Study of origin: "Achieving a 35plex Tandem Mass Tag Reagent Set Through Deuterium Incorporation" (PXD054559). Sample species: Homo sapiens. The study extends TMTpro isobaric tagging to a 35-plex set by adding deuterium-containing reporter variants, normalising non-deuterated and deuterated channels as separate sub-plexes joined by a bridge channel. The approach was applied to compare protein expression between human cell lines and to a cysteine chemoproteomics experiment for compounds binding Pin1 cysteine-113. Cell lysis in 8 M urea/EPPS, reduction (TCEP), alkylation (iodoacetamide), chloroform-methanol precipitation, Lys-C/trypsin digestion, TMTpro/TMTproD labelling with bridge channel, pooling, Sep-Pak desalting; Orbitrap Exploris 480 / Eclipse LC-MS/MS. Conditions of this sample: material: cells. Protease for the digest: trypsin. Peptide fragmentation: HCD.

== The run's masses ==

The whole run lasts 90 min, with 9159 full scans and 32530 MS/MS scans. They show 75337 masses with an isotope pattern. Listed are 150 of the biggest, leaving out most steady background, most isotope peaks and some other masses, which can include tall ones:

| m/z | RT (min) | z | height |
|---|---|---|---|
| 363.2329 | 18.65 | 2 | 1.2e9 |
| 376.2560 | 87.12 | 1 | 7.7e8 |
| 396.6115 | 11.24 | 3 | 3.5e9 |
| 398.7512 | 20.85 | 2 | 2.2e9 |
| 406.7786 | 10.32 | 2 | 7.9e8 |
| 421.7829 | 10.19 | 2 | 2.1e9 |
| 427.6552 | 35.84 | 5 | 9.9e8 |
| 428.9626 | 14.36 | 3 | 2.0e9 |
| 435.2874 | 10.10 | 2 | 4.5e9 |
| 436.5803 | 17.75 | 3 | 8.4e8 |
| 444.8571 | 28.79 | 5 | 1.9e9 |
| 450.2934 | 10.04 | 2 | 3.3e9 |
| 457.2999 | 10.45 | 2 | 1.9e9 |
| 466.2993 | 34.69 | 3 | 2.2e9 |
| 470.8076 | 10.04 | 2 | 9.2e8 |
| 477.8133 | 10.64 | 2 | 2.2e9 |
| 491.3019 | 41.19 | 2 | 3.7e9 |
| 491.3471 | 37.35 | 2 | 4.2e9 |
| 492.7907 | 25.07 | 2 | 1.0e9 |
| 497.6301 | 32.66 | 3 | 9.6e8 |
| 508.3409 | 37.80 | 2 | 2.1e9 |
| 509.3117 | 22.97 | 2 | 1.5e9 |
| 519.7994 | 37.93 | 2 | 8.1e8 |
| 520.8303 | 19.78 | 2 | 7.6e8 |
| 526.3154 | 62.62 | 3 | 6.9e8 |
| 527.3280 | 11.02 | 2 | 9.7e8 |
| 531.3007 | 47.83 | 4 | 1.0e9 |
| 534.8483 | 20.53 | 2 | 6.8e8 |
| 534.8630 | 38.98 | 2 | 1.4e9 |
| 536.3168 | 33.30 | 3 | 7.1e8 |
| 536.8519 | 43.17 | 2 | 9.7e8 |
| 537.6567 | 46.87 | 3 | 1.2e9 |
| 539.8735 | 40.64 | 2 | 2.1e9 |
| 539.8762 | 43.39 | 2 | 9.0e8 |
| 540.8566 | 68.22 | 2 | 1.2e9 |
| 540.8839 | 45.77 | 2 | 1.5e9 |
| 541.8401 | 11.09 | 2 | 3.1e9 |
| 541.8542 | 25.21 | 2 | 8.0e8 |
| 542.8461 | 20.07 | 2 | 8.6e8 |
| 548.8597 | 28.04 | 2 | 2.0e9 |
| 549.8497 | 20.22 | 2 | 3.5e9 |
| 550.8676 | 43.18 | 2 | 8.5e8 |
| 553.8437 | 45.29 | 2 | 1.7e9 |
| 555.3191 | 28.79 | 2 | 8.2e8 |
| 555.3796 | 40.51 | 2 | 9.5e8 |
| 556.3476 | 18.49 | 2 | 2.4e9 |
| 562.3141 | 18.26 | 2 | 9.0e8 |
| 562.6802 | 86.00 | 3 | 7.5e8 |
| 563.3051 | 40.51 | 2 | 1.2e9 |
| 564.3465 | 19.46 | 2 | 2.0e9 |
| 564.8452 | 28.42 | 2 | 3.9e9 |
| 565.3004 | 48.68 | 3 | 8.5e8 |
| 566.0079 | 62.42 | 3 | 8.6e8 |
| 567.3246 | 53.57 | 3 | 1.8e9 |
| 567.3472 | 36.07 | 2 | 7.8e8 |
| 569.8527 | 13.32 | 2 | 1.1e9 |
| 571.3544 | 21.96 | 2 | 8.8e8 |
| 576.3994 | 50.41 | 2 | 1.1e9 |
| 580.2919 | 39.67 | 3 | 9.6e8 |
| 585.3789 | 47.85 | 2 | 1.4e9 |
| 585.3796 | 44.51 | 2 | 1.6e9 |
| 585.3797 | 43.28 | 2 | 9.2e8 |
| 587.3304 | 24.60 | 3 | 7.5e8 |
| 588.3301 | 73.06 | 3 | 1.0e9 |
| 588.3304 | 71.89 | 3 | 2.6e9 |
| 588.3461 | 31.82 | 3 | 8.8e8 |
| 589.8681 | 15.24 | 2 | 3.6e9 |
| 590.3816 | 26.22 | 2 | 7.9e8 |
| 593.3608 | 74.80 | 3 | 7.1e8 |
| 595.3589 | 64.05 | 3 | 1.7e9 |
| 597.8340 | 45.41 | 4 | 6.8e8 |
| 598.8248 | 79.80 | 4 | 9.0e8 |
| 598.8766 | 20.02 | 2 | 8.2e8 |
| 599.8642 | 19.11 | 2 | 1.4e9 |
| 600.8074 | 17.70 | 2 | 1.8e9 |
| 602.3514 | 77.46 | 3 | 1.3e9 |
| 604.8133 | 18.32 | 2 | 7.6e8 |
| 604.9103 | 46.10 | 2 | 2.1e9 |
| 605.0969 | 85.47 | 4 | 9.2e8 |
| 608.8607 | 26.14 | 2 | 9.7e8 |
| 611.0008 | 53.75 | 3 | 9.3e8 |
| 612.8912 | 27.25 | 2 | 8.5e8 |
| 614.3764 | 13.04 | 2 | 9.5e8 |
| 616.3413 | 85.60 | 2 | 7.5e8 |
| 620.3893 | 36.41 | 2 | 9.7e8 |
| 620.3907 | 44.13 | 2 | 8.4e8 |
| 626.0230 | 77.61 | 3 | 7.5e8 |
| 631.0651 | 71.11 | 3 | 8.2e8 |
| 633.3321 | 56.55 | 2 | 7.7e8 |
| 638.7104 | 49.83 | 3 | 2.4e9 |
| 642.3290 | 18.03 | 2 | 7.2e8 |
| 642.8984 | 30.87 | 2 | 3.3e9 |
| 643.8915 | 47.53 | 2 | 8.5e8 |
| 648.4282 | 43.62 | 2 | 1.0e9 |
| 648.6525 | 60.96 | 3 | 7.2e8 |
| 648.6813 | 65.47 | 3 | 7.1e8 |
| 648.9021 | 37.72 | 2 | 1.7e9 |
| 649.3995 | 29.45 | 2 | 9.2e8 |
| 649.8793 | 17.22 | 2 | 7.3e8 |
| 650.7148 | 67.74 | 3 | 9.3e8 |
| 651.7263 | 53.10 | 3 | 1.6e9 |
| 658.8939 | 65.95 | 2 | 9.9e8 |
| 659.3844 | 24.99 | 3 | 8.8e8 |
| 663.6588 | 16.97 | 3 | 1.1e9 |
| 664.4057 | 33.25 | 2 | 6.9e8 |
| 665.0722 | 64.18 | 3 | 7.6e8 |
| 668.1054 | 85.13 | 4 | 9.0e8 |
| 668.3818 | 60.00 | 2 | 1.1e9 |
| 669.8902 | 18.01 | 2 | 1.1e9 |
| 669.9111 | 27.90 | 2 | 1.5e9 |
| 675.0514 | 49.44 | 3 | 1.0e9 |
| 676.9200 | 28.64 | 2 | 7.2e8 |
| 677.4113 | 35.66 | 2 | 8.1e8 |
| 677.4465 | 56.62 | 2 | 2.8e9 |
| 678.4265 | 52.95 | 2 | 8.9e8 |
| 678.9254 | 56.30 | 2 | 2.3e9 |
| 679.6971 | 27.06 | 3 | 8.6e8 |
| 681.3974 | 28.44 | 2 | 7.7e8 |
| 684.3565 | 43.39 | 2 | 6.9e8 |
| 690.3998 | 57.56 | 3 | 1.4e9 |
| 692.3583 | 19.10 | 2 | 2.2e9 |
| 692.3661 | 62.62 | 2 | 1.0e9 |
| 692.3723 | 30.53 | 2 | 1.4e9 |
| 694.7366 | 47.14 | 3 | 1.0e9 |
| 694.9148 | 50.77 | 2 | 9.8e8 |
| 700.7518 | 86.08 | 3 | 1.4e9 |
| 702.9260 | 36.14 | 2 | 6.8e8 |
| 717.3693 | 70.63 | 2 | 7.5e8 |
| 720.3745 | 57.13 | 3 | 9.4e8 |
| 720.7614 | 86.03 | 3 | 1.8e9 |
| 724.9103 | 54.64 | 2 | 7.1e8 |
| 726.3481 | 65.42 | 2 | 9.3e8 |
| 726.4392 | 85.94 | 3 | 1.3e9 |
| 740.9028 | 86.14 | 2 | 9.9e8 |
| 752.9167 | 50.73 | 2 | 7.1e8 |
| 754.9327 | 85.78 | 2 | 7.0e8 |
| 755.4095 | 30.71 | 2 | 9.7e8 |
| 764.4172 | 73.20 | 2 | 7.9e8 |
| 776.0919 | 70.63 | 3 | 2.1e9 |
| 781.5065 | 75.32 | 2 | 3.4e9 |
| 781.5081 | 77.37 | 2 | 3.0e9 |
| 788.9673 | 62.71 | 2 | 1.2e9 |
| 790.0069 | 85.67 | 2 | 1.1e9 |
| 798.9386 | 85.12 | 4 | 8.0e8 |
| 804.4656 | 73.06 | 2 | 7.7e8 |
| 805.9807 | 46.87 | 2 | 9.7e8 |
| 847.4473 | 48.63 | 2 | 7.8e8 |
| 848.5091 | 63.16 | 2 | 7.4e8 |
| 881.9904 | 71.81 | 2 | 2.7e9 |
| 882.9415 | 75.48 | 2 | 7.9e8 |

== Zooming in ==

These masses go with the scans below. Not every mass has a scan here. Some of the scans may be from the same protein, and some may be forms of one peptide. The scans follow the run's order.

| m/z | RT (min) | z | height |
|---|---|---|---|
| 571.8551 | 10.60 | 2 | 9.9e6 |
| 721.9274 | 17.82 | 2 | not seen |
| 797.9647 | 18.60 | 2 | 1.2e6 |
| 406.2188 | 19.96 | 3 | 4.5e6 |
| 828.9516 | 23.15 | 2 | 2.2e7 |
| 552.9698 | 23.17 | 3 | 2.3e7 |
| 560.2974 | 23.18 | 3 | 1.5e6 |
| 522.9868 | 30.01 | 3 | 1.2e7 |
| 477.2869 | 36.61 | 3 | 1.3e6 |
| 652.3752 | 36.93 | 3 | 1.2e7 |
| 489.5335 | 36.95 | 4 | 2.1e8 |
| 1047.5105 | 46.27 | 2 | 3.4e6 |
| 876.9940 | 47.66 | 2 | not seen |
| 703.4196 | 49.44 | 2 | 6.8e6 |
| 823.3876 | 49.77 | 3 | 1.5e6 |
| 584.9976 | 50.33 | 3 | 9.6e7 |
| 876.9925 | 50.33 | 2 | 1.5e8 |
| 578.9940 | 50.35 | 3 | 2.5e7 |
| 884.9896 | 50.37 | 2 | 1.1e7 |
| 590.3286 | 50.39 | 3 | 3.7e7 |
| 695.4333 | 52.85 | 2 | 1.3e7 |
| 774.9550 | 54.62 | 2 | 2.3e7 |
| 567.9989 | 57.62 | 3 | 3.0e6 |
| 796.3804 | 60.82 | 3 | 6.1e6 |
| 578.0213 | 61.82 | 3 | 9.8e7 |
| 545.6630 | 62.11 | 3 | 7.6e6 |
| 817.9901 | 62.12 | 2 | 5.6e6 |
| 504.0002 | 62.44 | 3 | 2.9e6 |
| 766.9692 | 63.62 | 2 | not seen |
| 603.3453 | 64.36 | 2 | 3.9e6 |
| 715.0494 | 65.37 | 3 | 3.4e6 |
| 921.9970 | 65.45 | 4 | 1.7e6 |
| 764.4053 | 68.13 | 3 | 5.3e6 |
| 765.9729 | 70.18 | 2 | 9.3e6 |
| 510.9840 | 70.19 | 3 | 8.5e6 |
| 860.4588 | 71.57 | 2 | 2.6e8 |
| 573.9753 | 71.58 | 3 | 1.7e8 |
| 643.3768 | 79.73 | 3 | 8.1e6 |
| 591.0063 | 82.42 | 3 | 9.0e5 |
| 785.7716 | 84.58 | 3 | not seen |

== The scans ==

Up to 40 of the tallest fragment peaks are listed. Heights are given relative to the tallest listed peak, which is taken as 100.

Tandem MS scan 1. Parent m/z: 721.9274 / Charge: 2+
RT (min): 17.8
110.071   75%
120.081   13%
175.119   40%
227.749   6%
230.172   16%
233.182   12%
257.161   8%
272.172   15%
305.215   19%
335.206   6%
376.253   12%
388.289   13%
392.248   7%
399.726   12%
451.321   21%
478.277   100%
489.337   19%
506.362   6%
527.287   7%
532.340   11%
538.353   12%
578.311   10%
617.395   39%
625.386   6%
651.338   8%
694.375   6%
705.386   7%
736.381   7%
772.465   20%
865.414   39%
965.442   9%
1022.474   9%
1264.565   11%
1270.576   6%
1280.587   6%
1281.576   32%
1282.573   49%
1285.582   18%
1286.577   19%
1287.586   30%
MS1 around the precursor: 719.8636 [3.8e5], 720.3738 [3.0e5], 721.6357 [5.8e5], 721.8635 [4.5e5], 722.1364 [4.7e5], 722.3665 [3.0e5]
Matched peaks:
451.321	y1
305.215	intact tag
538.353	y2
705.386	b4
625.386	y3
Leading candidate: (tmtpro)-TNNAISSK(tmtpro)
Assignment confidence: 80%
Lower-ranked matches: (tmtpro)-REDLSSK(tmtpro) - 5%; (tmtpro)-WVDLSSK(tmtpro) - 5%
More than one peptide fits the precursor and some of the fragments.
From: Serine/threonine-protein kinase Nek1 (NEK1, Q96PY6), if the peptide is right

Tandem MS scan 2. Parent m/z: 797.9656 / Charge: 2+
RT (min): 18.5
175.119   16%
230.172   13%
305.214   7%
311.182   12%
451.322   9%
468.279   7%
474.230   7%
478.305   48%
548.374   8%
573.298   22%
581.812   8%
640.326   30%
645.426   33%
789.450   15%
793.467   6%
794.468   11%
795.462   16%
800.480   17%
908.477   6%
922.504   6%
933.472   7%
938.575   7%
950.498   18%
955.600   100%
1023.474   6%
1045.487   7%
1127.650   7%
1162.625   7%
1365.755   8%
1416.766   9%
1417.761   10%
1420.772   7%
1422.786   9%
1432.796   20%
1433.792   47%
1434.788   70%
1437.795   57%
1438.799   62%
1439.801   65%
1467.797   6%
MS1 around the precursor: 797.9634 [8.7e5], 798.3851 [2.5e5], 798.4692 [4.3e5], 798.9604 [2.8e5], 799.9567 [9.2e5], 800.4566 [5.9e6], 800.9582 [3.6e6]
Matched peaks:
955.600	y6
478.305	y6^2
645.426	y3
640.326	b3
950.498	b6
789.450	parent-NH3^2
311.182	GPR internal
451.322	y1
548.374	y2
1127.650	y8
938.575	y6-NH3
468.279	b1
305.214	intact tag
933.472	b6-NH3
922.504	a6
Leading candidate: (tmtpro)-YGDGPRPPK(tmtpro)
Assignment confidence: 99%
From: ATP-dependent RNA helicase A (DHX9, Q08211)

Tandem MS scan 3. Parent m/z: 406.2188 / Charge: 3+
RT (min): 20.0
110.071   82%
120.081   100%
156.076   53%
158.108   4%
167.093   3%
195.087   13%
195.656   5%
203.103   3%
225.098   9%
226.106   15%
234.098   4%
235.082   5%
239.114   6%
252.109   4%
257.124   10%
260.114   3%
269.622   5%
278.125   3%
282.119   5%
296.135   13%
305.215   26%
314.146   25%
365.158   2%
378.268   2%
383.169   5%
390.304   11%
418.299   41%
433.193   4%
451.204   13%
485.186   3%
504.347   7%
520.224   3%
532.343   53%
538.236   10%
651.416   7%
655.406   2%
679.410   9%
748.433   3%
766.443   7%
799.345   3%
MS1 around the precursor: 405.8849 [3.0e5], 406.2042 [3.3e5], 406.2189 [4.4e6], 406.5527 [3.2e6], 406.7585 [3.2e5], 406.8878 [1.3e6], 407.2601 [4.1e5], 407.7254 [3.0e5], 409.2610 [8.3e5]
Matched peaks:
120.081	imm. F
110.071	imm. H
156.076	y1
532.343	b2
418.299	b1
305.215	intact tag
314.146	y3
226.106	y4^2
451.204	y4
195.087	HG internal
296.135	y3-H2O
390.304	a1
257.124	y2
538.236	y5
679.410	b3
225.098	SH internal
504.347	a2
651.416	a3
766.443	b4
239.114	y2-H2O
383.169	SHGT internal
269.622	y5^2
282.119	SHG internal
433.193	y4-H2O
748.433	b4-H2O
799.345	y7
520.224	y5-H2O
167.093	HG-CO internal
Leading candidate: (tmtpro)-LNFSHGTH
Assignment confidence: 99%
From: Pyruvate kinase PKM (PKM, P14618)

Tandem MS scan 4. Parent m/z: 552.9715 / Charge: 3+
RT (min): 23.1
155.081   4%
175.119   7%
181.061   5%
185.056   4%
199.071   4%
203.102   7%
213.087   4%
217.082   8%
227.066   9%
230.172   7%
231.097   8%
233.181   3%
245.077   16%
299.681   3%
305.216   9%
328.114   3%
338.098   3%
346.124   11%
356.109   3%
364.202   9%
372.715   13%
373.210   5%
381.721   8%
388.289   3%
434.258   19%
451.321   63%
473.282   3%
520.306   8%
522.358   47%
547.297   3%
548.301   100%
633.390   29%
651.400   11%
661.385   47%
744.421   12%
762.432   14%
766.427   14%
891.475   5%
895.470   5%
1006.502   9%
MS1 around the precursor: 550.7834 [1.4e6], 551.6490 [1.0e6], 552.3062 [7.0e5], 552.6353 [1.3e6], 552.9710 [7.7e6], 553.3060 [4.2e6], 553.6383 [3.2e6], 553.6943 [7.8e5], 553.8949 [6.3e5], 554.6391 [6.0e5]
Matched peaks:
548.301	b2
451.321	y1
661.385	b3
522.358	y2
633.390	a3
434.258	b1
245.077	ED internal
766.427	y4
762.432	b4
744.421	b4-H2O
651.400	y3
346.124	TED internal
305.216	intact tag
227.066	ED-H2O internal
1006.502	b6
231.097	TE internal
217.082	ED-CO internal
520.306	a2
203.102	TE-CO internal
895.470	y5
891.475	b5
213.087	TE-H2O internal
328.114	TED-H2O internal
547.297	parent-NH3^3
Leading candidate: (tmtpro)-ENITEDEAK(tmtpro)
Assignment confidence: 99%
From: BRO1 domain-containing protein BROX (BROX, Q5VW32)

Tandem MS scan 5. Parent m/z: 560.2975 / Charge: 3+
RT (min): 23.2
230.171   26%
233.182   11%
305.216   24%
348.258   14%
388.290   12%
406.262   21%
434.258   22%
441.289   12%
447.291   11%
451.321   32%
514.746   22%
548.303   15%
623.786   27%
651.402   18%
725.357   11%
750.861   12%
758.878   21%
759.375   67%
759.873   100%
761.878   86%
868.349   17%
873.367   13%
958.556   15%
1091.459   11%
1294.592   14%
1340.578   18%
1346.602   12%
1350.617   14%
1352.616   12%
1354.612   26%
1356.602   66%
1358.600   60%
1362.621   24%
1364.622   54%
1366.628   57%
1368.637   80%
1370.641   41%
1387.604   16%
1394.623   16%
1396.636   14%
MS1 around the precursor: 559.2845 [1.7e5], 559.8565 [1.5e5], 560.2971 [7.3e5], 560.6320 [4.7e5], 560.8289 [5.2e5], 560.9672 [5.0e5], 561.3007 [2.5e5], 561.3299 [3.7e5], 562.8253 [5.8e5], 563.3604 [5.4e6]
Matched peaks: none
Leading candidate: no confident match

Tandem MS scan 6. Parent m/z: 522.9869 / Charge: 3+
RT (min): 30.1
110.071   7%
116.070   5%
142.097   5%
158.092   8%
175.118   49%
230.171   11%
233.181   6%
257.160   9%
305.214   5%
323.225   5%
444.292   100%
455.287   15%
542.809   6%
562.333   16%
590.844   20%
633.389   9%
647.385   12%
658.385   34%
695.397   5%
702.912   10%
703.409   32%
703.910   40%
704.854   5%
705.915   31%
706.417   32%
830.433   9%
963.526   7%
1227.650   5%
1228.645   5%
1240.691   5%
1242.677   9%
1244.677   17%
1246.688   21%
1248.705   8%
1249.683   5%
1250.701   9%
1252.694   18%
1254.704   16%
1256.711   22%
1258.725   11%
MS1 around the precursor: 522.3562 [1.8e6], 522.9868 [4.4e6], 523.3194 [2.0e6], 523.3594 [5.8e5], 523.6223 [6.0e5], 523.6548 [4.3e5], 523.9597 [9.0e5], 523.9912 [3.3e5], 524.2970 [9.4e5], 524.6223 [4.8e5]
Matched peaks:
444.292	y4
175.118	y1
658.385	y6
590.844	b6^2
562.333	b5^2
455.287	b3^2
647.385	b7^2
830.433	y8
257.160	y2-NH3
158.092	y1-NH3
305.214	intact tag
Leading candidate: (tmtpro)-K(tmtpro)GDVDGLVR
Assignment confidence: 99%
From: Nesprin-2 (SYNE2, Q8WXH0)

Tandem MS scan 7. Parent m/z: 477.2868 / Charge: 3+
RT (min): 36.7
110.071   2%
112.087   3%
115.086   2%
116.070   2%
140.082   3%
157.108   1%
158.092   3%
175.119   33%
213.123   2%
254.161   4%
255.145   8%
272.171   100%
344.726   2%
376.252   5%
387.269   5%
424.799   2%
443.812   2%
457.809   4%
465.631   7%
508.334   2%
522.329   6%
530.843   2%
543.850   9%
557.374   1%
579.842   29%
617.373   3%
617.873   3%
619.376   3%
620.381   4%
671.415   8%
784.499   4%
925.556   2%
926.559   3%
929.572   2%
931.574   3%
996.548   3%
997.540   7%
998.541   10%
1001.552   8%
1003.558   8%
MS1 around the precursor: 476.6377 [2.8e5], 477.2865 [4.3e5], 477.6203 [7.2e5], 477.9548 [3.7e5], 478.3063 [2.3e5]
Matched peaks:
272.171	y2
175.119	y1
579.842	b7^2
255.145	y2-NH3
671.415	b3-NH3
522.329	b6^2
254.161	y2-H2O
784.499	b4-NH3
457.809	b5^2
158.092	y1-NH3
112.087	imm. R-NH3
344.726	b3^2
157.108	y1-H2O
557.374	b2-NH3
Leading candidate: (tmtpro)-RLNILEDPR
Assignment confidence: 99%
From: Zinc finger protein neuro-d4 (DPF1, Q92782)

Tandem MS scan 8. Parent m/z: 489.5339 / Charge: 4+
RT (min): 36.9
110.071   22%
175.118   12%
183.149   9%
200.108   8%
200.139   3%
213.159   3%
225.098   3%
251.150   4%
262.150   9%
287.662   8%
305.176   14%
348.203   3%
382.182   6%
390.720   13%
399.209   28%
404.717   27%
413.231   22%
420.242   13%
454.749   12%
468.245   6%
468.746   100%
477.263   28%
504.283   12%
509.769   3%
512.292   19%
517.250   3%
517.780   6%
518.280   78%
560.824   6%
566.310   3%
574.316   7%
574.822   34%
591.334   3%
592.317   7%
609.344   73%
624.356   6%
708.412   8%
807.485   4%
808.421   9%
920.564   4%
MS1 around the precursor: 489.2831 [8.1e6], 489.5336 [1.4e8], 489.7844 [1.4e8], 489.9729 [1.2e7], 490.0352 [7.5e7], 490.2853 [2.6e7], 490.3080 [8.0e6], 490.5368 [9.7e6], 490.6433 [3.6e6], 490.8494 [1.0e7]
Matched peaks:
468.746	b6^2
518.280	b7^2
609.344	y5
574.822	b8^2
477.263	b2
399.209	y3
404.717	b5^2
110.071	imm. H
512.292	y4
305.176	y5^2
420.242	b1
175.118	y1
808.421	b5
262.150	y2
200.108	y3^2
708.412	y6
574.316	b3
592.317	y5-NH3
382.182	y3-NH3
624.356	b9^2
807.485	y7
920.564	y8
251.150	LH internal
348.203	PLH internal
225.098	HS internal
566.310	b8-NH3^2
213.159	VL internal
591.334	y5-H2O
509.769	b7-NH3^2
Leading candidate: (tmtpro)-DGPPHQVLVVPLHSR
Assignment confidence: 99%
From: Pre-rRNA-processing protein TSR1 homolog (TSR1, Q2NL82)

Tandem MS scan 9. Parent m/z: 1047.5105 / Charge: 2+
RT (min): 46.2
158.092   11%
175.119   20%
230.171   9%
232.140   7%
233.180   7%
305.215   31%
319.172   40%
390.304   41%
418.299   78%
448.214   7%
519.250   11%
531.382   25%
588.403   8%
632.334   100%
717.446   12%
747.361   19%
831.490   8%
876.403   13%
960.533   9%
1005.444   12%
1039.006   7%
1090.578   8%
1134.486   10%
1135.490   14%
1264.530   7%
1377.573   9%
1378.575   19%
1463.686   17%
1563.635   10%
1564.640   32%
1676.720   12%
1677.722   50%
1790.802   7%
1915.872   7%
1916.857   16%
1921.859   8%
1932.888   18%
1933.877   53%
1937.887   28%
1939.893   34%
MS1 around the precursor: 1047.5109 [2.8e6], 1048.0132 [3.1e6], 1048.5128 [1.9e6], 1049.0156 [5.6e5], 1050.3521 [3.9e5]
Matched peaks:
632.334	y6
418.299	b1
390.304	a1
319.172	y3
305.215	intact tag
531.382	b2
175.119	y1
747.361	y7
1135.490	y10 M+1
876.403	y8
1005.444	y9
717.446	b4
1676.720	y15
519.250	y5
158.092	y1-NH3
1134.486	y10
1563.635	y14
1377.573	y12
960.533	b6
588.403	b3
831.490	b5
448.214	y4
232.140	y2
Leading candidate: (tmtpro)-ILGENEEEEDLAESGR
Assignment confidence: 99%
From: Probable RNA-binding protein 19 (RBM19, Q9Y4C8)

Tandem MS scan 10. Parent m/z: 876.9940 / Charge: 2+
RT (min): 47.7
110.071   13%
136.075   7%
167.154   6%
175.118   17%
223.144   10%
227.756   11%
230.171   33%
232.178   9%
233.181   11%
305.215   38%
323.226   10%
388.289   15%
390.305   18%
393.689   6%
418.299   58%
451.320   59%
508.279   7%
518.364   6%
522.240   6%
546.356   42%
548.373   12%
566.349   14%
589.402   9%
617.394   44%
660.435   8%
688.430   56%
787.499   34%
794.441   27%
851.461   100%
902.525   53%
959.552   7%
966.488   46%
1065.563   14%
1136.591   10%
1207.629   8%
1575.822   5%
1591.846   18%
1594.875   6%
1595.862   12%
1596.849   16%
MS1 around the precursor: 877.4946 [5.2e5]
Matched peaks:
851.461	y5
451.320	y1
418.299	b1
688.430	b4
902.525	b6
966.488	y6
617.394	b3
546.356	b2
305.215	intact tag
787.499	b5
794.441	y4
390.305	a1
1065.563	y7
566.349	y2
1136.591	y8
589.402	a3
1207.629	y9
660.435	a4
959.552	b7
518.364	a2
Leading candidate: (tmtpro)-LQAAVDGPMDK(tmtpro)
Assignment confidence: 99%
From: B-cell receptor-associated protein 31 (BCAP31, P51572)

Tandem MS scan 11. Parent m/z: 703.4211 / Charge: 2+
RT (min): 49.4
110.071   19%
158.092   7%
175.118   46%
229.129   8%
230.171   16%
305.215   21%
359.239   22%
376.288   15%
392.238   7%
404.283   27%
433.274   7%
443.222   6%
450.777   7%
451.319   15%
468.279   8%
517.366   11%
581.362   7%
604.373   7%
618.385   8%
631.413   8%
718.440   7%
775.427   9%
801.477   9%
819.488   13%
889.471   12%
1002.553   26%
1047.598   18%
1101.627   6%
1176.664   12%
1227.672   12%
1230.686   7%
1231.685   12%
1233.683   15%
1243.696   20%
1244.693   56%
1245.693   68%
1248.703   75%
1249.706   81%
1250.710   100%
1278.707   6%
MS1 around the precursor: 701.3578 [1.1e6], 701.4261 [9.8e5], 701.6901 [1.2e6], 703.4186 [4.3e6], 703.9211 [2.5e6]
Matched peaks:
175.118	y1
404.283	b1
1002.553	y9
359.239	y3
305.215	intact tag
1047.598	b7
376.288	a1
819.488	b5
889.471	y8
517.366	b2
801.477	b5-H2O
775.427	y7
229.129	y2-NH3
631.413	b3
718.440	b4
158.092	y1-NH3
Leading candidate: (tmtpro)-VLNSTVELAR
Assignment confidence: 99%
From: Serine/threonine-protein kinase Nek1 (NEK1, Q96PY6)

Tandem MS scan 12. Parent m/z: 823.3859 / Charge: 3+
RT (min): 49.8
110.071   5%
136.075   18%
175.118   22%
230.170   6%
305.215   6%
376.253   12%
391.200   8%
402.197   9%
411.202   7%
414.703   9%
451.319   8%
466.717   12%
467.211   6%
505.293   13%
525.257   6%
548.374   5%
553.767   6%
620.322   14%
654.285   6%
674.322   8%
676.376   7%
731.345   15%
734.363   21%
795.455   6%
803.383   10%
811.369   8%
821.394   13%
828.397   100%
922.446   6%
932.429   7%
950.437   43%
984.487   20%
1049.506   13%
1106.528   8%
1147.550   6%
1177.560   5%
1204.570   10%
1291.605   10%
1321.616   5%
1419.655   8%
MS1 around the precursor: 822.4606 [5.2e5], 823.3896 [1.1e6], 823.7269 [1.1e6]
Matched peaks:
828.397	y7
950.437	b6
175.118	y1
734.363	b4
984.487	y9
136.075	imm. Y
731.345	y6
620.322	b3
505.293	b2
821.394	b5
1049.506	b7
376.253	b1
803.383	b5-H2O
1291.605	y12
1204.570	y11
414.703	y7^2
674.322	y5
1419.655	y14
1106.528	b8
811.369	y7-NH3
932.429	b6-H2O
654.285	PGPTWD internal
922.446	a6
305.215	intact tag
1147.550	y10
1177.560	b9
1321.616	b11
Leading candidate: (tmtpro)-AEN(deam)NSEVGASGYGVPGPTWDR
Assignment confidence: 85%
Lower-ranked matches: something else - 15%
From: ATP-dependent RNA helicase A (DHX9, Q08211)

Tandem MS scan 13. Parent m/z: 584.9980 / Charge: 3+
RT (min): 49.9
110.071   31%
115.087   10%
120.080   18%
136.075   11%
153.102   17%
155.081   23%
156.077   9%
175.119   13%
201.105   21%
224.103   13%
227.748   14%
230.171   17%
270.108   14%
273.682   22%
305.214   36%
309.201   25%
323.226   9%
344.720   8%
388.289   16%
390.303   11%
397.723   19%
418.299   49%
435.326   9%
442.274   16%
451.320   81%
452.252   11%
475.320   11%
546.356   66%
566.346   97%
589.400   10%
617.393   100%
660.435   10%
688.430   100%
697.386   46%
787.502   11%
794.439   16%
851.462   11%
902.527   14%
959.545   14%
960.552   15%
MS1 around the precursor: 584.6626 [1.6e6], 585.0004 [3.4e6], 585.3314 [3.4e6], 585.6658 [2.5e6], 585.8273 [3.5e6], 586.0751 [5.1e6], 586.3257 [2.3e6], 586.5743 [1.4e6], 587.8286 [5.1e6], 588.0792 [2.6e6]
The same neutral mass as scan 10, at another charge, but 2 min later. Recurring here: that scan's b4, b5, b6, b7, y1, y2, y4 and y5.
Matched peaks:
688.430	b4
617.393	b3
566.346	y2
451.320	y1
546.356	b2
418.299	b1
697.386	y3
305.214	intact tag
155.081	GP internal
397.723	y4^2
794.439	y4
960.552	b7 M+1
902.527	b6
959.545	b7
270.108	DGP internal
787.502	b5
390.303	a1
851.462	y5
660.435	a4
589.400	a3
Leading candidate: (tmtpro)-LQAAVDGPMDK(tmtpro)
Assignment confidence: 99%
From: B-cell receptor-associated protein 31 (BCAP31, P51572)

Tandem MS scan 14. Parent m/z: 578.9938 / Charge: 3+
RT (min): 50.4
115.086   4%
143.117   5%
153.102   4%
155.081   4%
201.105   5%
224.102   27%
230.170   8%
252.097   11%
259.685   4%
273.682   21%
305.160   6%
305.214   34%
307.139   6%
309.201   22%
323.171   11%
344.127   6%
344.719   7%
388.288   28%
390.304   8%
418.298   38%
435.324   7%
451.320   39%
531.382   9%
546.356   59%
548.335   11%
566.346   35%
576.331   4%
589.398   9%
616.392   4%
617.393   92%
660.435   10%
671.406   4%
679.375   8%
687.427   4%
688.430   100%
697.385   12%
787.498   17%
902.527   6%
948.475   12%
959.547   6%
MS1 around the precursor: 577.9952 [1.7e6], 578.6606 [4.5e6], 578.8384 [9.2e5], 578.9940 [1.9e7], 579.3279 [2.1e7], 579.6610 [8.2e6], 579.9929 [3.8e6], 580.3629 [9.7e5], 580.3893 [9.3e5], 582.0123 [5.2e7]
Matched peaks: none
Leading candidate: none found

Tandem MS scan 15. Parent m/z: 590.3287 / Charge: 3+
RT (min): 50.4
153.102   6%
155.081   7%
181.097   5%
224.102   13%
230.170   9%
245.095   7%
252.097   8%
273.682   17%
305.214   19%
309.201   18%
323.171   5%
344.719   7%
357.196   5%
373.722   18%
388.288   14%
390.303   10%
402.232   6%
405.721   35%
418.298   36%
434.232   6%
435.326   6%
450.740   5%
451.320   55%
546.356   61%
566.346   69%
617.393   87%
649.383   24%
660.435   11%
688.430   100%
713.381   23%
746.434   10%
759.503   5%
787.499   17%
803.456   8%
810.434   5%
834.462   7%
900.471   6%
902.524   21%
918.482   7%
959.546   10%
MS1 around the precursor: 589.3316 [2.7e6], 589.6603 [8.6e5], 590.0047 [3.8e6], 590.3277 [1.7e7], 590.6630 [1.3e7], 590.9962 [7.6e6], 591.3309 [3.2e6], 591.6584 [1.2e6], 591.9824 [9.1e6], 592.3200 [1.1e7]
Compared with scan 10, this peptide measures about 15.99 Da heavier. The peaks in common include scan 10's b2, b3, b4, b5, b6, b7, y1 and y2. Moved by the same mass: scan 10's y4 to 810.434.
Matched peaks:
688.430	b4
617.393	b3
566.346	y2
546.356	b2
451.320	y1
418.298	b1
405.721	y4^2
649.383	y3-CH4SO
713.381	y3
902.524	b6
305.214	intact tag
373.722	y4-CH4SO^2
787.499	b5
660.435	a4
390.303	a1
959.546	b7
746.434	y4-CH4SO
803.456	y5-CH4SO
155.081	GP internal
918.482	y6-CH4SO
245.095	PM(ox) internal
434.232	y5^2
402.232	y5-CH4SO^2
810.434	y4
357.196	y3^2
759.503	a5
Leading candidate: (tmtpro)-LQAAVDGPM(ox)DK(tmtpro)
Assignment confidence: 99%
From: B-cell receptor-associated protein 31 (BCAP31, P51572)

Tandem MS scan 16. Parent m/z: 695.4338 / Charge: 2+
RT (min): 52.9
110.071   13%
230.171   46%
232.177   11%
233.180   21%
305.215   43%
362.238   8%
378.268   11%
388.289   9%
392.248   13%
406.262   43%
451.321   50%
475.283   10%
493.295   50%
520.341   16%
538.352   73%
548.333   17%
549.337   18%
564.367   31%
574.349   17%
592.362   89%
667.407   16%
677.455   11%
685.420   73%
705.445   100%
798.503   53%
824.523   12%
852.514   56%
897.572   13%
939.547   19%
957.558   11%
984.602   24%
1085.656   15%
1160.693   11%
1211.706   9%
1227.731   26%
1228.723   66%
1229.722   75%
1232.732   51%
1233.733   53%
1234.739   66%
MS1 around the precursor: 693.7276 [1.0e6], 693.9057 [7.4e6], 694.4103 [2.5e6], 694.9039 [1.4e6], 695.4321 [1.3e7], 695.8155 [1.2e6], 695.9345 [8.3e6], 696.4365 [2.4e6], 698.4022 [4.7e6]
Matched peaks:
705.445	b4
592.362	b3
685.420	y3
538.352	y2
852.514	b5
798.503	y4
451.321	y1
493.295	b2
406.262	b1
305.215	intact tag
564.367	a3
984.602	y6
939.547	b6
574.349	b3-H2O
667.407	y3-H2O
520.341	y2-H2O
897.572	y5
824.523	a5
677.455	a4
378.268	a1
475.283	b2-H2O
Leading candidate: (tmtpro)-TSVLFSK(tmtpro)
Assignment confidence: 99%
From: Peregrin (BRPF1, P55201)

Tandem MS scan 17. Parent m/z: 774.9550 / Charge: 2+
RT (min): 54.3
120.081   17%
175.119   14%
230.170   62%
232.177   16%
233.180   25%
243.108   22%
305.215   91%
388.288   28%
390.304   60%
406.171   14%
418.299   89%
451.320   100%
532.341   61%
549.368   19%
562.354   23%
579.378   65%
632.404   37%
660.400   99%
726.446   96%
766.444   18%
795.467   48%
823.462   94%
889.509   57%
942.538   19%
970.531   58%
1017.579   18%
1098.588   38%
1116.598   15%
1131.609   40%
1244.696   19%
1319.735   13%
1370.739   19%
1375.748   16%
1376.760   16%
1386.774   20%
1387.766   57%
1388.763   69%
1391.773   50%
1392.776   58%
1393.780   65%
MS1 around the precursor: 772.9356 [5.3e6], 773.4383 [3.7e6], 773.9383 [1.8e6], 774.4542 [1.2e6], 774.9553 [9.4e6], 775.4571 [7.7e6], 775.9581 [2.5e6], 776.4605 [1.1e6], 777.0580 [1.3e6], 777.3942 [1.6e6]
Matched peaks:
451.320	y1
660.400	b3
726.446	y3
823.462	b4
305.215	intact tag
418.299	b1
579.378	y2
532.341	b2
390.304	a1
970.531	b5
889.509	y4
795.467	a4
1131.609	y6
1098.588	b6
632.404	a3
562.354	y2-NH3
243.108	NQ internal
942.538	a5
766.444	parent-NH3^2
120.081	imm. F
406.171	NQY internal
Leading candidate: (tmtpro)-LNQYFQK(tmtpro)
Assignment confidence: 99%
From: ATP-dependent RNA helicase A (DHX9, Q08211)

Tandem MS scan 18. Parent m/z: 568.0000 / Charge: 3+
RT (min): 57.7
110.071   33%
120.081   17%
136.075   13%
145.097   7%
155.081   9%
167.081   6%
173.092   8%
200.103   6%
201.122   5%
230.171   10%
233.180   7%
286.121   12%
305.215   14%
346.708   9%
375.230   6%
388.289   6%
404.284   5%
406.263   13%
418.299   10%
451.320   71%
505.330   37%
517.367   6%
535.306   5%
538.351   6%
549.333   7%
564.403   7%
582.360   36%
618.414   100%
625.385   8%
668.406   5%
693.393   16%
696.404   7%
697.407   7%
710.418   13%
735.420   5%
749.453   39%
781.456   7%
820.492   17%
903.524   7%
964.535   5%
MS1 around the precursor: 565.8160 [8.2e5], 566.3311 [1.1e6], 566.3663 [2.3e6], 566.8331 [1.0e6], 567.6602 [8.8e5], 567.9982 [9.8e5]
Matched peaks:
618.414	b3
451.320	y1
749.453	b4
505.330	b2
582.360	y2
820.492	b5
693.393	y3-NH3
305.215	intact tag
406.263	b1
710.418	y3
155.081	AT-H2O internal
173.092	AT internal
781.456	y4
145.097	AT-CO internal
903.524	b6-H2O
200.103	AQ internal
Leading candidate: (tmtpro)-TVLMATAQMK(tmtpro)
Assignment confidence: 99%
From: Dedicator of cytokinesis protein 9 (DOCK9, Q9BZ29) (or a close relative)

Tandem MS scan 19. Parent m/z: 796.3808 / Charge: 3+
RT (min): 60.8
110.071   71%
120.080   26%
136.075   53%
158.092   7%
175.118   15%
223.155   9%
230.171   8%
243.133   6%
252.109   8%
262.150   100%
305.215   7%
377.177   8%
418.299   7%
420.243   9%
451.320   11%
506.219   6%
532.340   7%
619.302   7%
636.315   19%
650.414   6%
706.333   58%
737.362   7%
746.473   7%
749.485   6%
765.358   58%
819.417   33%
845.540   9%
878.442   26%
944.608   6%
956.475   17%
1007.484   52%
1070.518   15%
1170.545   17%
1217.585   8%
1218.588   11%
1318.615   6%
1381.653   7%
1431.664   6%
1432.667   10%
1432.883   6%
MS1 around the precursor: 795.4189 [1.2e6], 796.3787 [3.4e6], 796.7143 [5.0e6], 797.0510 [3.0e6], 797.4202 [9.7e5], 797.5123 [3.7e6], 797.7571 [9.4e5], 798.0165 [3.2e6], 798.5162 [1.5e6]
Matched peaks:
262.150	y2
110.071	imm. H
706.333	y6
765.358	b4
136.075	imm. Y
1007.484	b6
819.417	y7
878.442	b5
120.080	imm. F
636.315	b3
1170.545	b7
956.475	y8
175.118	y1
1070.518	y9
1218.588	y10 M+1
1432.667	b9 M+1
420.243	b1
252.109	NH internal
1217.585	y10
377.177	y3
737.362	a4
158.092	y1-NH3
305.215	intact tag
619.302	y5
1431.664	b9
243.133	EL internal
506.219	y4
Leading candidate: (tmtpro)-DSEELEYFNHISIEDSR
Assignment confidence: 99%
From: Microprocessor complex subunit DGCR8 (DGCR8, Q8WYQ5)

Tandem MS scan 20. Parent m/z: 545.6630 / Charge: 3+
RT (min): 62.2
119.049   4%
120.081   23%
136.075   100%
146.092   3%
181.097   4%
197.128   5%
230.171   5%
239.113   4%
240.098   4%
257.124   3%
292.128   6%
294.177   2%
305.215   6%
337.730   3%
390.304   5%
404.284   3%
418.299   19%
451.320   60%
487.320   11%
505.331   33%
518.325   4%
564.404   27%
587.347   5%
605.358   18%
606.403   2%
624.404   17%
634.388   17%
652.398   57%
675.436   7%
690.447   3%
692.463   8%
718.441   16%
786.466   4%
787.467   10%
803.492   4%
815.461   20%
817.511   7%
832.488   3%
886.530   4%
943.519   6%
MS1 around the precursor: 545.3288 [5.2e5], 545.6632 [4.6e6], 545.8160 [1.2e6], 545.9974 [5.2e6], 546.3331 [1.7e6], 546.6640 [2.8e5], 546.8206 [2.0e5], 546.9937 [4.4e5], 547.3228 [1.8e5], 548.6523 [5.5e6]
Matched peaks:
136.075	imm. Y
451.320	y1
652.398	b3
505.331	b2
564.404	y2
120.081	imm. F
815.461	b4
418.299	b1
634.388	b3-H2O
624.404	a3
487.320	b2-H2O
787.467	a4
692.463	y3
675.436	y3-NH3
305.215	intact tag
943.519	b5
292.128	YQ internal
390.304	a1
803.492	y4-NH3
257.124	QQ internal
Leading candidate: (tmtpro)-ISFYQQIK(tmtpro)
Assignment confidence: 99%
From: Nesprin-2 (SYNE2, Q8WXH0)

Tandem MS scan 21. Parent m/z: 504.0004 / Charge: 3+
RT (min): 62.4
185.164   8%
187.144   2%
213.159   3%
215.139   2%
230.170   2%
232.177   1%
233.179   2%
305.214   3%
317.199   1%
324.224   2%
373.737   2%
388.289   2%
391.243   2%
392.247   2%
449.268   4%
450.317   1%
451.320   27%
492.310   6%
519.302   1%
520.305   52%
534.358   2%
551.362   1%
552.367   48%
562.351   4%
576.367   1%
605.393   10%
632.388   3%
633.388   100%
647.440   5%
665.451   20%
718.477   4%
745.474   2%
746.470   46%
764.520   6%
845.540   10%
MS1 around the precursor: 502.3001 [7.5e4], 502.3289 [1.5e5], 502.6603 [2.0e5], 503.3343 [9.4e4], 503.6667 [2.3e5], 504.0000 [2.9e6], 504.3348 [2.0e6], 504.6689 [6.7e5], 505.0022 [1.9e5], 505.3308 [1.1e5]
Matched peaks:
633.388	b4
520.305	b3
552.367	y2
746.470	b5
451.320	y1
665.451	y3
605.393	a4
845.540	b6
185.164	IV-CO internal
492.310	a3
764.520	y4
647.440	y3-H2O
449.268	b2
718.477	a5
213.159	IV internal
305.214	intact tag
534.358	y2-H2O
392.247	b1
324.224	y3-H2O^2
187.144	LT-CO internal
215.139	LT internal
551.362	y8-NH3^2
Leading candidate: (tmtpro)-SGAIIVLTK(tmtpro)
Assignment confidence: 99%
From: Pyruvate kinase PKM (PKM, P14618)

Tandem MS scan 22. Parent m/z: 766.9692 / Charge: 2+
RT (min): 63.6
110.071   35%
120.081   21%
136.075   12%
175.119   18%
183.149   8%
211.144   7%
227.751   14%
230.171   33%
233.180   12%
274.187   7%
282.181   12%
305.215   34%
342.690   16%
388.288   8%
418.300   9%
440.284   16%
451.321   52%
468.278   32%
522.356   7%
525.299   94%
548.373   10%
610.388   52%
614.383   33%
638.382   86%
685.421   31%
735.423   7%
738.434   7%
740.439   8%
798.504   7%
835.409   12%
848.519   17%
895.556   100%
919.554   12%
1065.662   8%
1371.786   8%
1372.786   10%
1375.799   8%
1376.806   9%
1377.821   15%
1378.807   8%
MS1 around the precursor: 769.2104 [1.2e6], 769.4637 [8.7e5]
Matched peaks:
895.556	y5
525.299	b2
638.382	b3
610.388	a3
451.321	y1
305.215	intact tag
614.383	y2
468.278	b1
685.421	y3
848.519	b5
440.284	a1
919.554	b6
136.075	imm. Y
282.181	PLA internal
183.149	IP-CO internal
1065.662	y7
798.504	y4
211.144	IP internal
Leading candidate: (tmtpro)-YGIPLAYK(tmtpro)
Assignment confidence: 99%
From: Serine/threonine-protein kinase Nek1 (NEK1, Q96PY6)

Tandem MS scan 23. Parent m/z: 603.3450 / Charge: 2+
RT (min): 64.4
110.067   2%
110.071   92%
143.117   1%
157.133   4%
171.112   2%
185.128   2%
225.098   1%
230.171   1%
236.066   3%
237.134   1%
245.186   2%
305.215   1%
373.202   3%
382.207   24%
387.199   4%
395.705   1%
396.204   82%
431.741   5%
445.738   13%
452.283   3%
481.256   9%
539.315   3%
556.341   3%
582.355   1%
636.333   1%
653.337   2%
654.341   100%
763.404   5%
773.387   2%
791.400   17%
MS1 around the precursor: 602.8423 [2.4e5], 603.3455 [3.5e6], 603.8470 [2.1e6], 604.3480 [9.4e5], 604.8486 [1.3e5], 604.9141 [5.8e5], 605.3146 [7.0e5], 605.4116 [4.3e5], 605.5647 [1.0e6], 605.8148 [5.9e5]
Matched peaks:
654.341	b3
110.071	imm. H
396.204	b4^2
791.400	b4
445.738	b5^2
481.256	b6^2
763.404	a4
387.199	b4-H2O^2
157.133	AL-CO internal
452.283	b1
539.315	b2
773.387	b4-H2O
245.186	y2
171.112	VA internal
185.128	AL internal
305.215	intact tag
636.333	b3-H2O
237.134	HV internal
143.117	VA-CO internal
Leading candidate: (tmtpro)-FSDHVALL
Assignment confidence: 99%
From: ATP-dependent RNA helicase A (DHX9, Q08211)

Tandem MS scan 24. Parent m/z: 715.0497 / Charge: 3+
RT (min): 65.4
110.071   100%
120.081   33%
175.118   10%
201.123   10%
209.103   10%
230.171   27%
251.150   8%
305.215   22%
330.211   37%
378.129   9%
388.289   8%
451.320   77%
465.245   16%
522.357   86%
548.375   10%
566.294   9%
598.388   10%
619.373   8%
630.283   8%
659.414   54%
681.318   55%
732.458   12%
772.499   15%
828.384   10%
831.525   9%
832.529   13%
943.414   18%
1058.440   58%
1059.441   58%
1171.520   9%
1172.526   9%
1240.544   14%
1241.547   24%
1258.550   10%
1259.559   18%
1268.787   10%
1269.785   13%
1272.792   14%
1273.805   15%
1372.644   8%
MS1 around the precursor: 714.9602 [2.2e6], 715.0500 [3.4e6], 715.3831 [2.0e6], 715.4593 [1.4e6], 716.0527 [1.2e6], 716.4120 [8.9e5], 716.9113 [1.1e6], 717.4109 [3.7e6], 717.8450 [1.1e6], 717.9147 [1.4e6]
Matched peaks:
110.071	imm. H
522.357	y2
451.320	y1
1059.441	b6 M+1
1058.440	b6
681.318	b3
659.414	y3
330.211	y3^2
120.081	imm. F
305.215	intact tag
943.414	b5
465.245	b1
772.499	y4
1240.544	b8-H2O
201.123	IS internal
209.103	HA internal
828.384	b4
1258.550	b8
1172.526	b7 M+1
378.129	DFD internal
566.294	b2
1171.520	b7
251.150	LH internal
Leading candidate: (tmtpro)-C(cam)TDFDDISLLHAK(tmtpro)
Assignment confidence: 99%
From: DNA mismatch repair protein Msh3 (MSH3, P20585)

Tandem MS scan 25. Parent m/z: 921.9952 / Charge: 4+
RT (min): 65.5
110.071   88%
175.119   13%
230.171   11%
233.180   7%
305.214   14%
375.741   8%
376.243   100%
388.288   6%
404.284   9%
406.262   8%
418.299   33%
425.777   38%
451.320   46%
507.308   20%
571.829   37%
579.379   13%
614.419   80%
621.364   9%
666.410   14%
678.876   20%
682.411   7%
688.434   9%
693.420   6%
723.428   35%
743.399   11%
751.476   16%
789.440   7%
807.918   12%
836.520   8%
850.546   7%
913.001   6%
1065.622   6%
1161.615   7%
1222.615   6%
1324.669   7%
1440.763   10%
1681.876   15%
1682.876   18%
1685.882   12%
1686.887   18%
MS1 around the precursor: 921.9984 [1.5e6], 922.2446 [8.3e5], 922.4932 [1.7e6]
Matched peaks:
376.243	b4^2
110.071	imm. H
614.419	b3
451.320	y1
425.777	b5^2
571.829	b7^2
723.428	y4
418.299	b1
507.308	b6^2
678.876	b9^2
751.476	b4
305.214	intact tag
666.410	y3
579.379	y2
807.918	b11^2
743.399	b10^2
621.364	b8^2
836.520	y5
850.546	b5
1222.615	y17^2
1065.622	y8
Leading candidate: (tmtpro)-LPVHVYEVDEEVDK(tmtpro)DEDAASLGSQK(tmtpro)
Assignment confidence: 99%
From: Dedicator of cytokinesis protein 9 (DOCK9, Q9BZ29)

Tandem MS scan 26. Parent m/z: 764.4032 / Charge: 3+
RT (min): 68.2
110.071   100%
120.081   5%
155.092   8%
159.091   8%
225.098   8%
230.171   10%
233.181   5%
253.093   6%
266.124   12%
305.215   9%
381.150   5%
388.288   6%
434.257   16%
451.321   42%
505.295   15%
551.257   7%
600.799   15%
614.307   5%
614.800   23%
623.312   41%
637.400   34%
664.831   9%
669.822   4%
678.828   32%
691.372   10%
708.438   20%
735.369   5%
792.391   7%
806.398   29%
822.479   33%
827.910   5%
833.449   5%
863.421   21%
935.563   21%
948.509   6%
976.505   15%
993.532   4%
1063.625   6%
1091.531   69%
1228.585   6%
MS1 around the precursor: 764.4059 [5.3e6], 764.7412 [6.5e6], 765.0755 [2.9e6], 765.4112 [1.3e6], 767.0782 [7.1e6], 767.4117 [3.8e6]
Matched peaks:
110.071	imm. H
1091.531	b7
451.321	y1
637.400	y2
822.479	y4
678.828	b9^2
806.398	b4
614.800	b8^2
863.421	b5
935.563	y5
708.438	y3
434.257	b1
505.295	b2
976.505	b6
266.124	HQ internal
691.372	b3
305.215	intact tag
225.098	DH-CO internal
159.091	imm. W
792.391	b11^2
253.093	DH internal
1228.585	b8
1063.625	y6
948.509	a6
381.150	DHQ internal
827.910	b12^2
735.369	b10^2
669.822	b9-H2O^2
Leading candidate: (tmtpro)-EAWDGLDHQINAWK(tmtpro)
Assignment confidence: 99%
From: Nesprin-2 (SYNE2, Q8WXH0)

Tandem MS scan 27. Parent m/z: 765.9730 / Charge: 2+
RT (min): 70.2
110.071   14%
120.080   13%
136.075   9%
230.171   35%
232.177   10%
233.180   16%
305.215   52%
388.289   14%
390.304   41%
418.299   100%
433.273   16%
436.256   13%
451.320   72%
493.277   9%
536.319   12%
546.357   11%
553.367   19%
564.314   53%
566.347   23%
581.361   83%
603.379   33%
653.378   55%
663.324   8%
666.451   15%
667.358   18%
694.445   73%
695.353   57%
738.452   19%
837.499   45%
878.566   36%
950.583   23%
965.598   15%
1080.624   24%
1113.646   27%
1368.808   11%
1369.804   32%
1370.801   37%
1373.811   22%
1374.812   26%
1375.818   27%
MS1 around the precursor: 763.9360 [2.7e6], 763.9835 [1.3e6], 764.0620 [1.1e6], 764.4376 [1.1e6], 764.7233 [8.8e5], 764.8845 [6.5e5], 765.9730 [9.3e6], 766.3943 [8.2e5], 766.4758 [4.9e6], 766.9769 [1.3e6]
Matched peaks:
418.299	b1
581.361	b2
694.445	b3
451.320	y1
653.378	y3
305.215	intact tag
837.499	y5
390.304	a1
878.566	b5
1113.646	y7
1080.624	b7
566.347	y2
950.583	y6
553.367	a2
666.451	a3
965.598	b6
136.075	imm. Y
Leading candidate: (tmtpro)-LYLALSDK(tmtpro)
Assignment confidence: 99%
From: Nesprin-2 (SYNE2, Q8WXH0)

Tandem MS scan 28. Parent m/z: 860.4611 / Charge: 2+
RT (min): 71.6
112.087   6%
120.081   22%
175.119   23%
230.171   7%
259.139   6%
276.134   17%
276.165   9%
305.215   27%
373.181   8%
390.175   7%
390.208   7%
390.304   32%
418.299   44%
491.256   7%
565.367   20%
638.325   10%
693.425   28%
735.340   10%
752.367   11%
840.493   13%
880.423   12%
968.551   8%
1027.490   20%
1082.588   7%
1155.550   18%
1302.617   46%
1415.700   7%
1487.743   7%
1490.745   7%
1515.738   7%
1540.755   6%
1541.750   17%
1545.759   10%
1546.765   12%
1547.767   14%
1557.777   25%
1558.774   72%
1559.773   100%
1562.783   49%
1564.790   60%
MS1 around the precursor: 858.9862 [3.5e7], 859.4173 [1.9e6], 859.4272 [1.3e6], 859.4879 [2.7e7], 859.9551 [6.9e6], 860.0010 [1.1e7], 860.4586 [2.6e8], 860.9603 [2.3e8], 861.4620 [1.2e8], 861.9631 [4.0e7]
Matched peaks:
1302.617	y10
418.299	b1
390.304	a1
693.425	b3
305.215	intact tag
175.119	y1
120.081	imm. F
1027.490	y8
565.367	b2
1155.550	y9
276.134	FQ internal
840.493	b4
880.423	y7
752.367	y6
638.325	y5
735.340	y6-NH3
276.165	y2
373.181	y3-NH3
968.551	b5
491.256	y4
390.208	y3
1082.588	b6
390.175	FQN internal
259.139	y2-NH3
112.087	imm. R-NH3
Leading candidate: (tmtpro)-IFQFQNFTNTR
Assignment confidence: 99%
From: Pre-rRNA-processing protein TSR1 homolog (TSR1, Q2NL82)

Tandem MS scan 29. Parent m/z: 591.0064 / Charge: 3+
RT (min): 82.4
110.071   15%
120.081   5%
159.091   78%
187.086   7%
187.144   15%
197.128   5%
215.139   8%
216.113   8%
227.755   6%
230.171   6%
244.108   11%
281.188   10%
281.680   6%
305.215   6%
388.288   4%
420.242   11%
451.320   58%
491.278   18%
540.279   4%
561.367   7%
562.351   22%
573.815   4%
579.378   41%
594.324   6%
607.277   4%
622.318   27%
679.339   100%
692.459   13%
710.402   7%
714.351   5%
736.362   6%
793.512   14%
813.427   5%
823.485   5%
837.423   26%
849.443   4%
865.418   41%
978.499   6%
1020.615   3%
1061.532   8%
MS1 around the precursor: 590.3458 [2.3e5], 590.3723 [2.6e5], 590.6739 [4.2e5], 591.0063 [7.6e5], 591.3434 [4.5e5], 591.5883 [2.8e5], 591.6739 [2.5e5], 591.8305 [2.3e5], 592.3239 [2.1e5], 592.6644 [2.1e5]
Matched peaks:
679.339	b4
159.091	imm. W
451.320	y1
579.378	y2
865.418	b5
622.318	b3
837.423	a5
562.351	y2-NH3
491.278	b2
187.144	LT-CO internal
793.512	y4
692.459	y3
244.108	GW internal
420.242	b1
1061.532	b7-H2O
215.139	LT internal
216.113	GW-CO internal
561.367	y2-H2O
305.215	intact tag
978.499	b6
594.324	a3
281.680	y2-NH3^2
197.128	LT-H2O internal
Leading candidate: (tmtpro)-DAMGWLTLQK(tmtpro)
Assignment confidence: 99%
From: Nesprin-2 (SYNE2, Q8WXH0)

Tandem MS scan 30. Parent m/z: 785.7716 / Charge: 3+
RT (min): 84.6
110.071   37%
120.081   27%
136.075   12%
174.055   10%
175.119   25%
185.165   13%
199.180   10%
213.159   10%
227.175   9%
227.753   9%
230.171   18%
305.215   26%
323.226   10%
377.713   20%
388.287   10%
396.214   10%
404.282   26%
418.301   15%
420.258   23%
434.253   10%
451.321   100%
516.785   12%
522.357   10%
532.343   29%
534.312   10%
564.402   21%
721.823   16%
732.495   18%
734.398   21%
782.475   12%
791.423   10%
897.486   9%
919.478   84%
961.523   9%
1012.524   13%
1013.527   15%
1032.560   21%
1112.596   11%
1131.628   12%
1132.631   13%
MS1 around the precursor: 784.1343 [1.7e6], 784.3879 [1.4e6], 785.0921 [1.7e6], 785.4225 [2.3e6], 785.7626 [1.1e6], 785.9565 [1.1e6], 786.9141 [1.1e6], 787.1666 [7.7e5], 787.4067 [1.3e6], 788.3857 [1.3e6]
Matched peaks:
451.321	y1
919.478	b6
532.343	b2
305.215	intact tag
404.282	b1
1032.560	b7
734.398	b4
564.402	y2
1013.527	y5 M+1
1012.524	y5
1132.631	b8 M+1
185.165	IV-CO internal
1131.628	b8
782.475	y3
791.423	b5
213.159	IV internal
Leading candidate: (tmtpro)-VQSDGQIVLVDDW(diox)IK(tmtpro)
Assignment confidence: 90%
From: ATP-dependent RNA helicase A (DHX9, Q08211)

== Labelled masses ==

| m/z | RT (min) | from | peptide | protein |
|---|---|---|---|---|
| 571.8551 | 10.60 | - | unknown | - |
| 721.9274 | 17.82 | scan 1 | (tmtpro)-TNNAISSK(tmtpro) (uncertain) | NEK1, if the peptide is right |
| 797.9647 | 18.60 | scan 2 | (tmtpro)-YGDGPRPPK(tmtpro) | DHX9 |
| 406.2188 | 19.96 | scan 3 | (tmtpro)-LNFSHGTH | PKM |
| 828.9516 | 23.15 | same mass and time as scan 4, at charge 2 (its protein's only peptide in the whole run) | (tmtpro)-ENITEDEAK(tmtpro) | BROX (rests on one peptide) |
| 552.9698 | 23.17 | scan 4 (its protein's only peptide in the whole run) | (tmtpro)-ENITEDEAK(tmtpro) | BROX (rests on one peptide) |
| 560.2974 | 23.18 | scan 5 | unknown | - |
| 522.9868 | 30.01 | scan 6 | (tmtpro)-K(tmtpro)GDVDGLVR | SYNE2 |
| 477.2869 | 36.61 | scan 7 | (tmtpro)-RLNILEDPR | DPF1 |
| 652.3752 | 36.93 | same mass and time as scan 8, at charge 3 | (tmtpro)-DGPPHQVLVVPLHSR | TSR1 |
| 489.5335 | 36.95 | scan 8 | (tmtpro)-DGPPHQVLVVPLHSR | TSR1 |
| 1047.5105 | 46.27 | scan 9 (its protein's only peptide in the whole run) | (tmtpro)-ILGENEEEEDLAESGR | RBM19 (rests on one peptide) |
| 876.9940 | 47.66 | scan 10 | (tmtpro)-LQAAVDGPMDK(tmtpro) | BCAP31 |
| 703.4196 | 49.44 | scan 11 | (tmtpro)-VLNSTVELAR | NEK1 |
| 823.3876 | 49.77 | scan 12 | (tmtpro)-AEN(deam)NSEVGASGYGVPGPTWDR | DHX9 |
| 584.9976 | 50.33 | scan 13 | (tmtpro)-LQAAVDGPMDK(tmtpro) | BCAP31 |
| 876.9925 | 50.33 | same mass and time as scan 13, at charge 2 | (tmtpro)-LQAAVDGPMDK(tmtpro) | BCAP31 |
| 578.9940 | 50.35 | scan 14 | unknown | - |
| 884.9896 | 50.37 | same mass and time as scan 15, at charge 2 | (tmtpro)-LQAAVDGPM(ox)DK(tmtpro) | BCAP31 |
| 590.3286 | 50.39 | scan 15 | (tmtpro)-LQAAVDGPM(ox)DK(tmtpro) | BCAP31 |
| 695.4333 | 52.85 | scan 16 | (tmtpro)-TSVLFSK(tmtpro) | BRPF1 |
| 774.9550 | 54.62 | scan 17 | (tmtpro)-LNQYFQK(tmtpro) | DHX9 |
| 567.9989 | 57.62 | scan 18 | (tmtpro)-TVLMATAQMK(tmtpro) | DOCK9 (or a close relative) |
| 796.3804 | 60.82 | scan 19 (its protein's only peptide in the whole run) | (tmtpro)-DSEELEYFNHISIEDSR | DGCR8 (rests on one peptide) |
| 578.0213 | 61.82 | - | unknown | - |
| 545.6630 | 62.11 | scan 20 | (tmtpro)-ISFYQQIK(tmtpro) | SYNE2 |
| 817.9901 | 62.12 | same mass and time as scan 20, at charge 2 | (tmtpro)-ISFYQQIK(tmtpro) | SYNE2 |
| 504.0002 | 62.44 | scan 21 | (tmtpro)-SGAIIVLTK(tmtpro) | PKM |
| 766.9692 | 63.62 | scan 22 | (tmtpro)-YGIPLAYK(tmtpro) | NEK1 |
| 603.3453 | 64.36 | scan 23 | (tmtpro)-FSDHVALL | DHX9 |
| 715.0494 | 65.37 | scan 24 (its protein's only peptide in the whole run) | (tmtpro)-C(cam)TDFDDISLLHAK(tmtpro) | MSH3 (rests on one peptide) |
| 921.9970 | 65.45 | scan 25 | (tmtpro)-LPVHVYEVDEEVDK(tmtpro)DEDAASLGSQK(tmtpro) | DOCK9 |
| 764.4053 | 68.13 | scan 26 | (tmtpro)-EAWDGLDHQINAWK(tmtpro) | SYNE2 |
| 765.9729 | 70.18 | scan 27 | (tmtpro)-LYLALSDK(tmtpro) | SYNE2 |
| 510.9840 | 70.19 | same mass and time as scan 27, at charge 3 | (tmtpro)-LYLALSDK(tmtpro) | SYNE2 |
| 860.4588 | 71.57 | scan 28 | (tmtpro)-IFQFQNFTNTR | TSR1 |
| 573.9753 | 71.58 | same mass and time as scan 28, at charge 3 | (tmtpro)-IFQFQNFTNTR | TSR1 |
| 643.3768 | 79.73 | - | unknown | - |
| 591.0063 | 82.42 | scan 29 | (tmtpro)-DAMGWLTLQK(tmtpro) | SYNE2 |
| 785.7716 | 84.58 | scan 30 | (tmtpro)-VQSDGQIVLVDDW(diox)IK(tmtpro) | DHX9 |

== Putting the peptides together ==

- Scans 2, 12, 17, 23 and 30: 5 peptides of ATP-dependent RNA helicase A (DHX9, Q08211). These scans cover residues 121-141, 185-191, 912-919, 1075-1089 and 1155-1163 of its 1270 residues.
- Scans 3 and 21: 2 peptides of Pyruvate kinase PKM (PKM, P14618). These scans cover residues 74-81 and 425-433 of its 531 residues.
- Scans 6, 20, 26, 27 and 29: 5 peptides of Nesprin-2 (SYNE2, Q8WXH0). These scans cover residues 301-310, 368-381, 4578-4585, 4878-4885 and 5692-5700 of its 6885 residues.
- Scans 8 and 28: 2 peptides of Pre-rRNA-processing protein TSR1 homolog (TSR1, Q2NL82). These scans cover residues 79-93 and 527-537 of its 804 residues.
- Scans 11 and 22: 2 peptides of Serine/threonine-protein kinase Nek1 (NEK1, Q96PY6). These scans cover residues 152-161 and 315-322 of its 1258 residues. Scan 1 may belong here too.
- Scans 18 and 25: 2 peptides of Dedicator of cytokinesis protein 9 (DOCK9, Q9BZ29). These scans cover residues 148-172 and 1578-1587 of its 2069 residues. 1 of the peptides could also come from a close relative.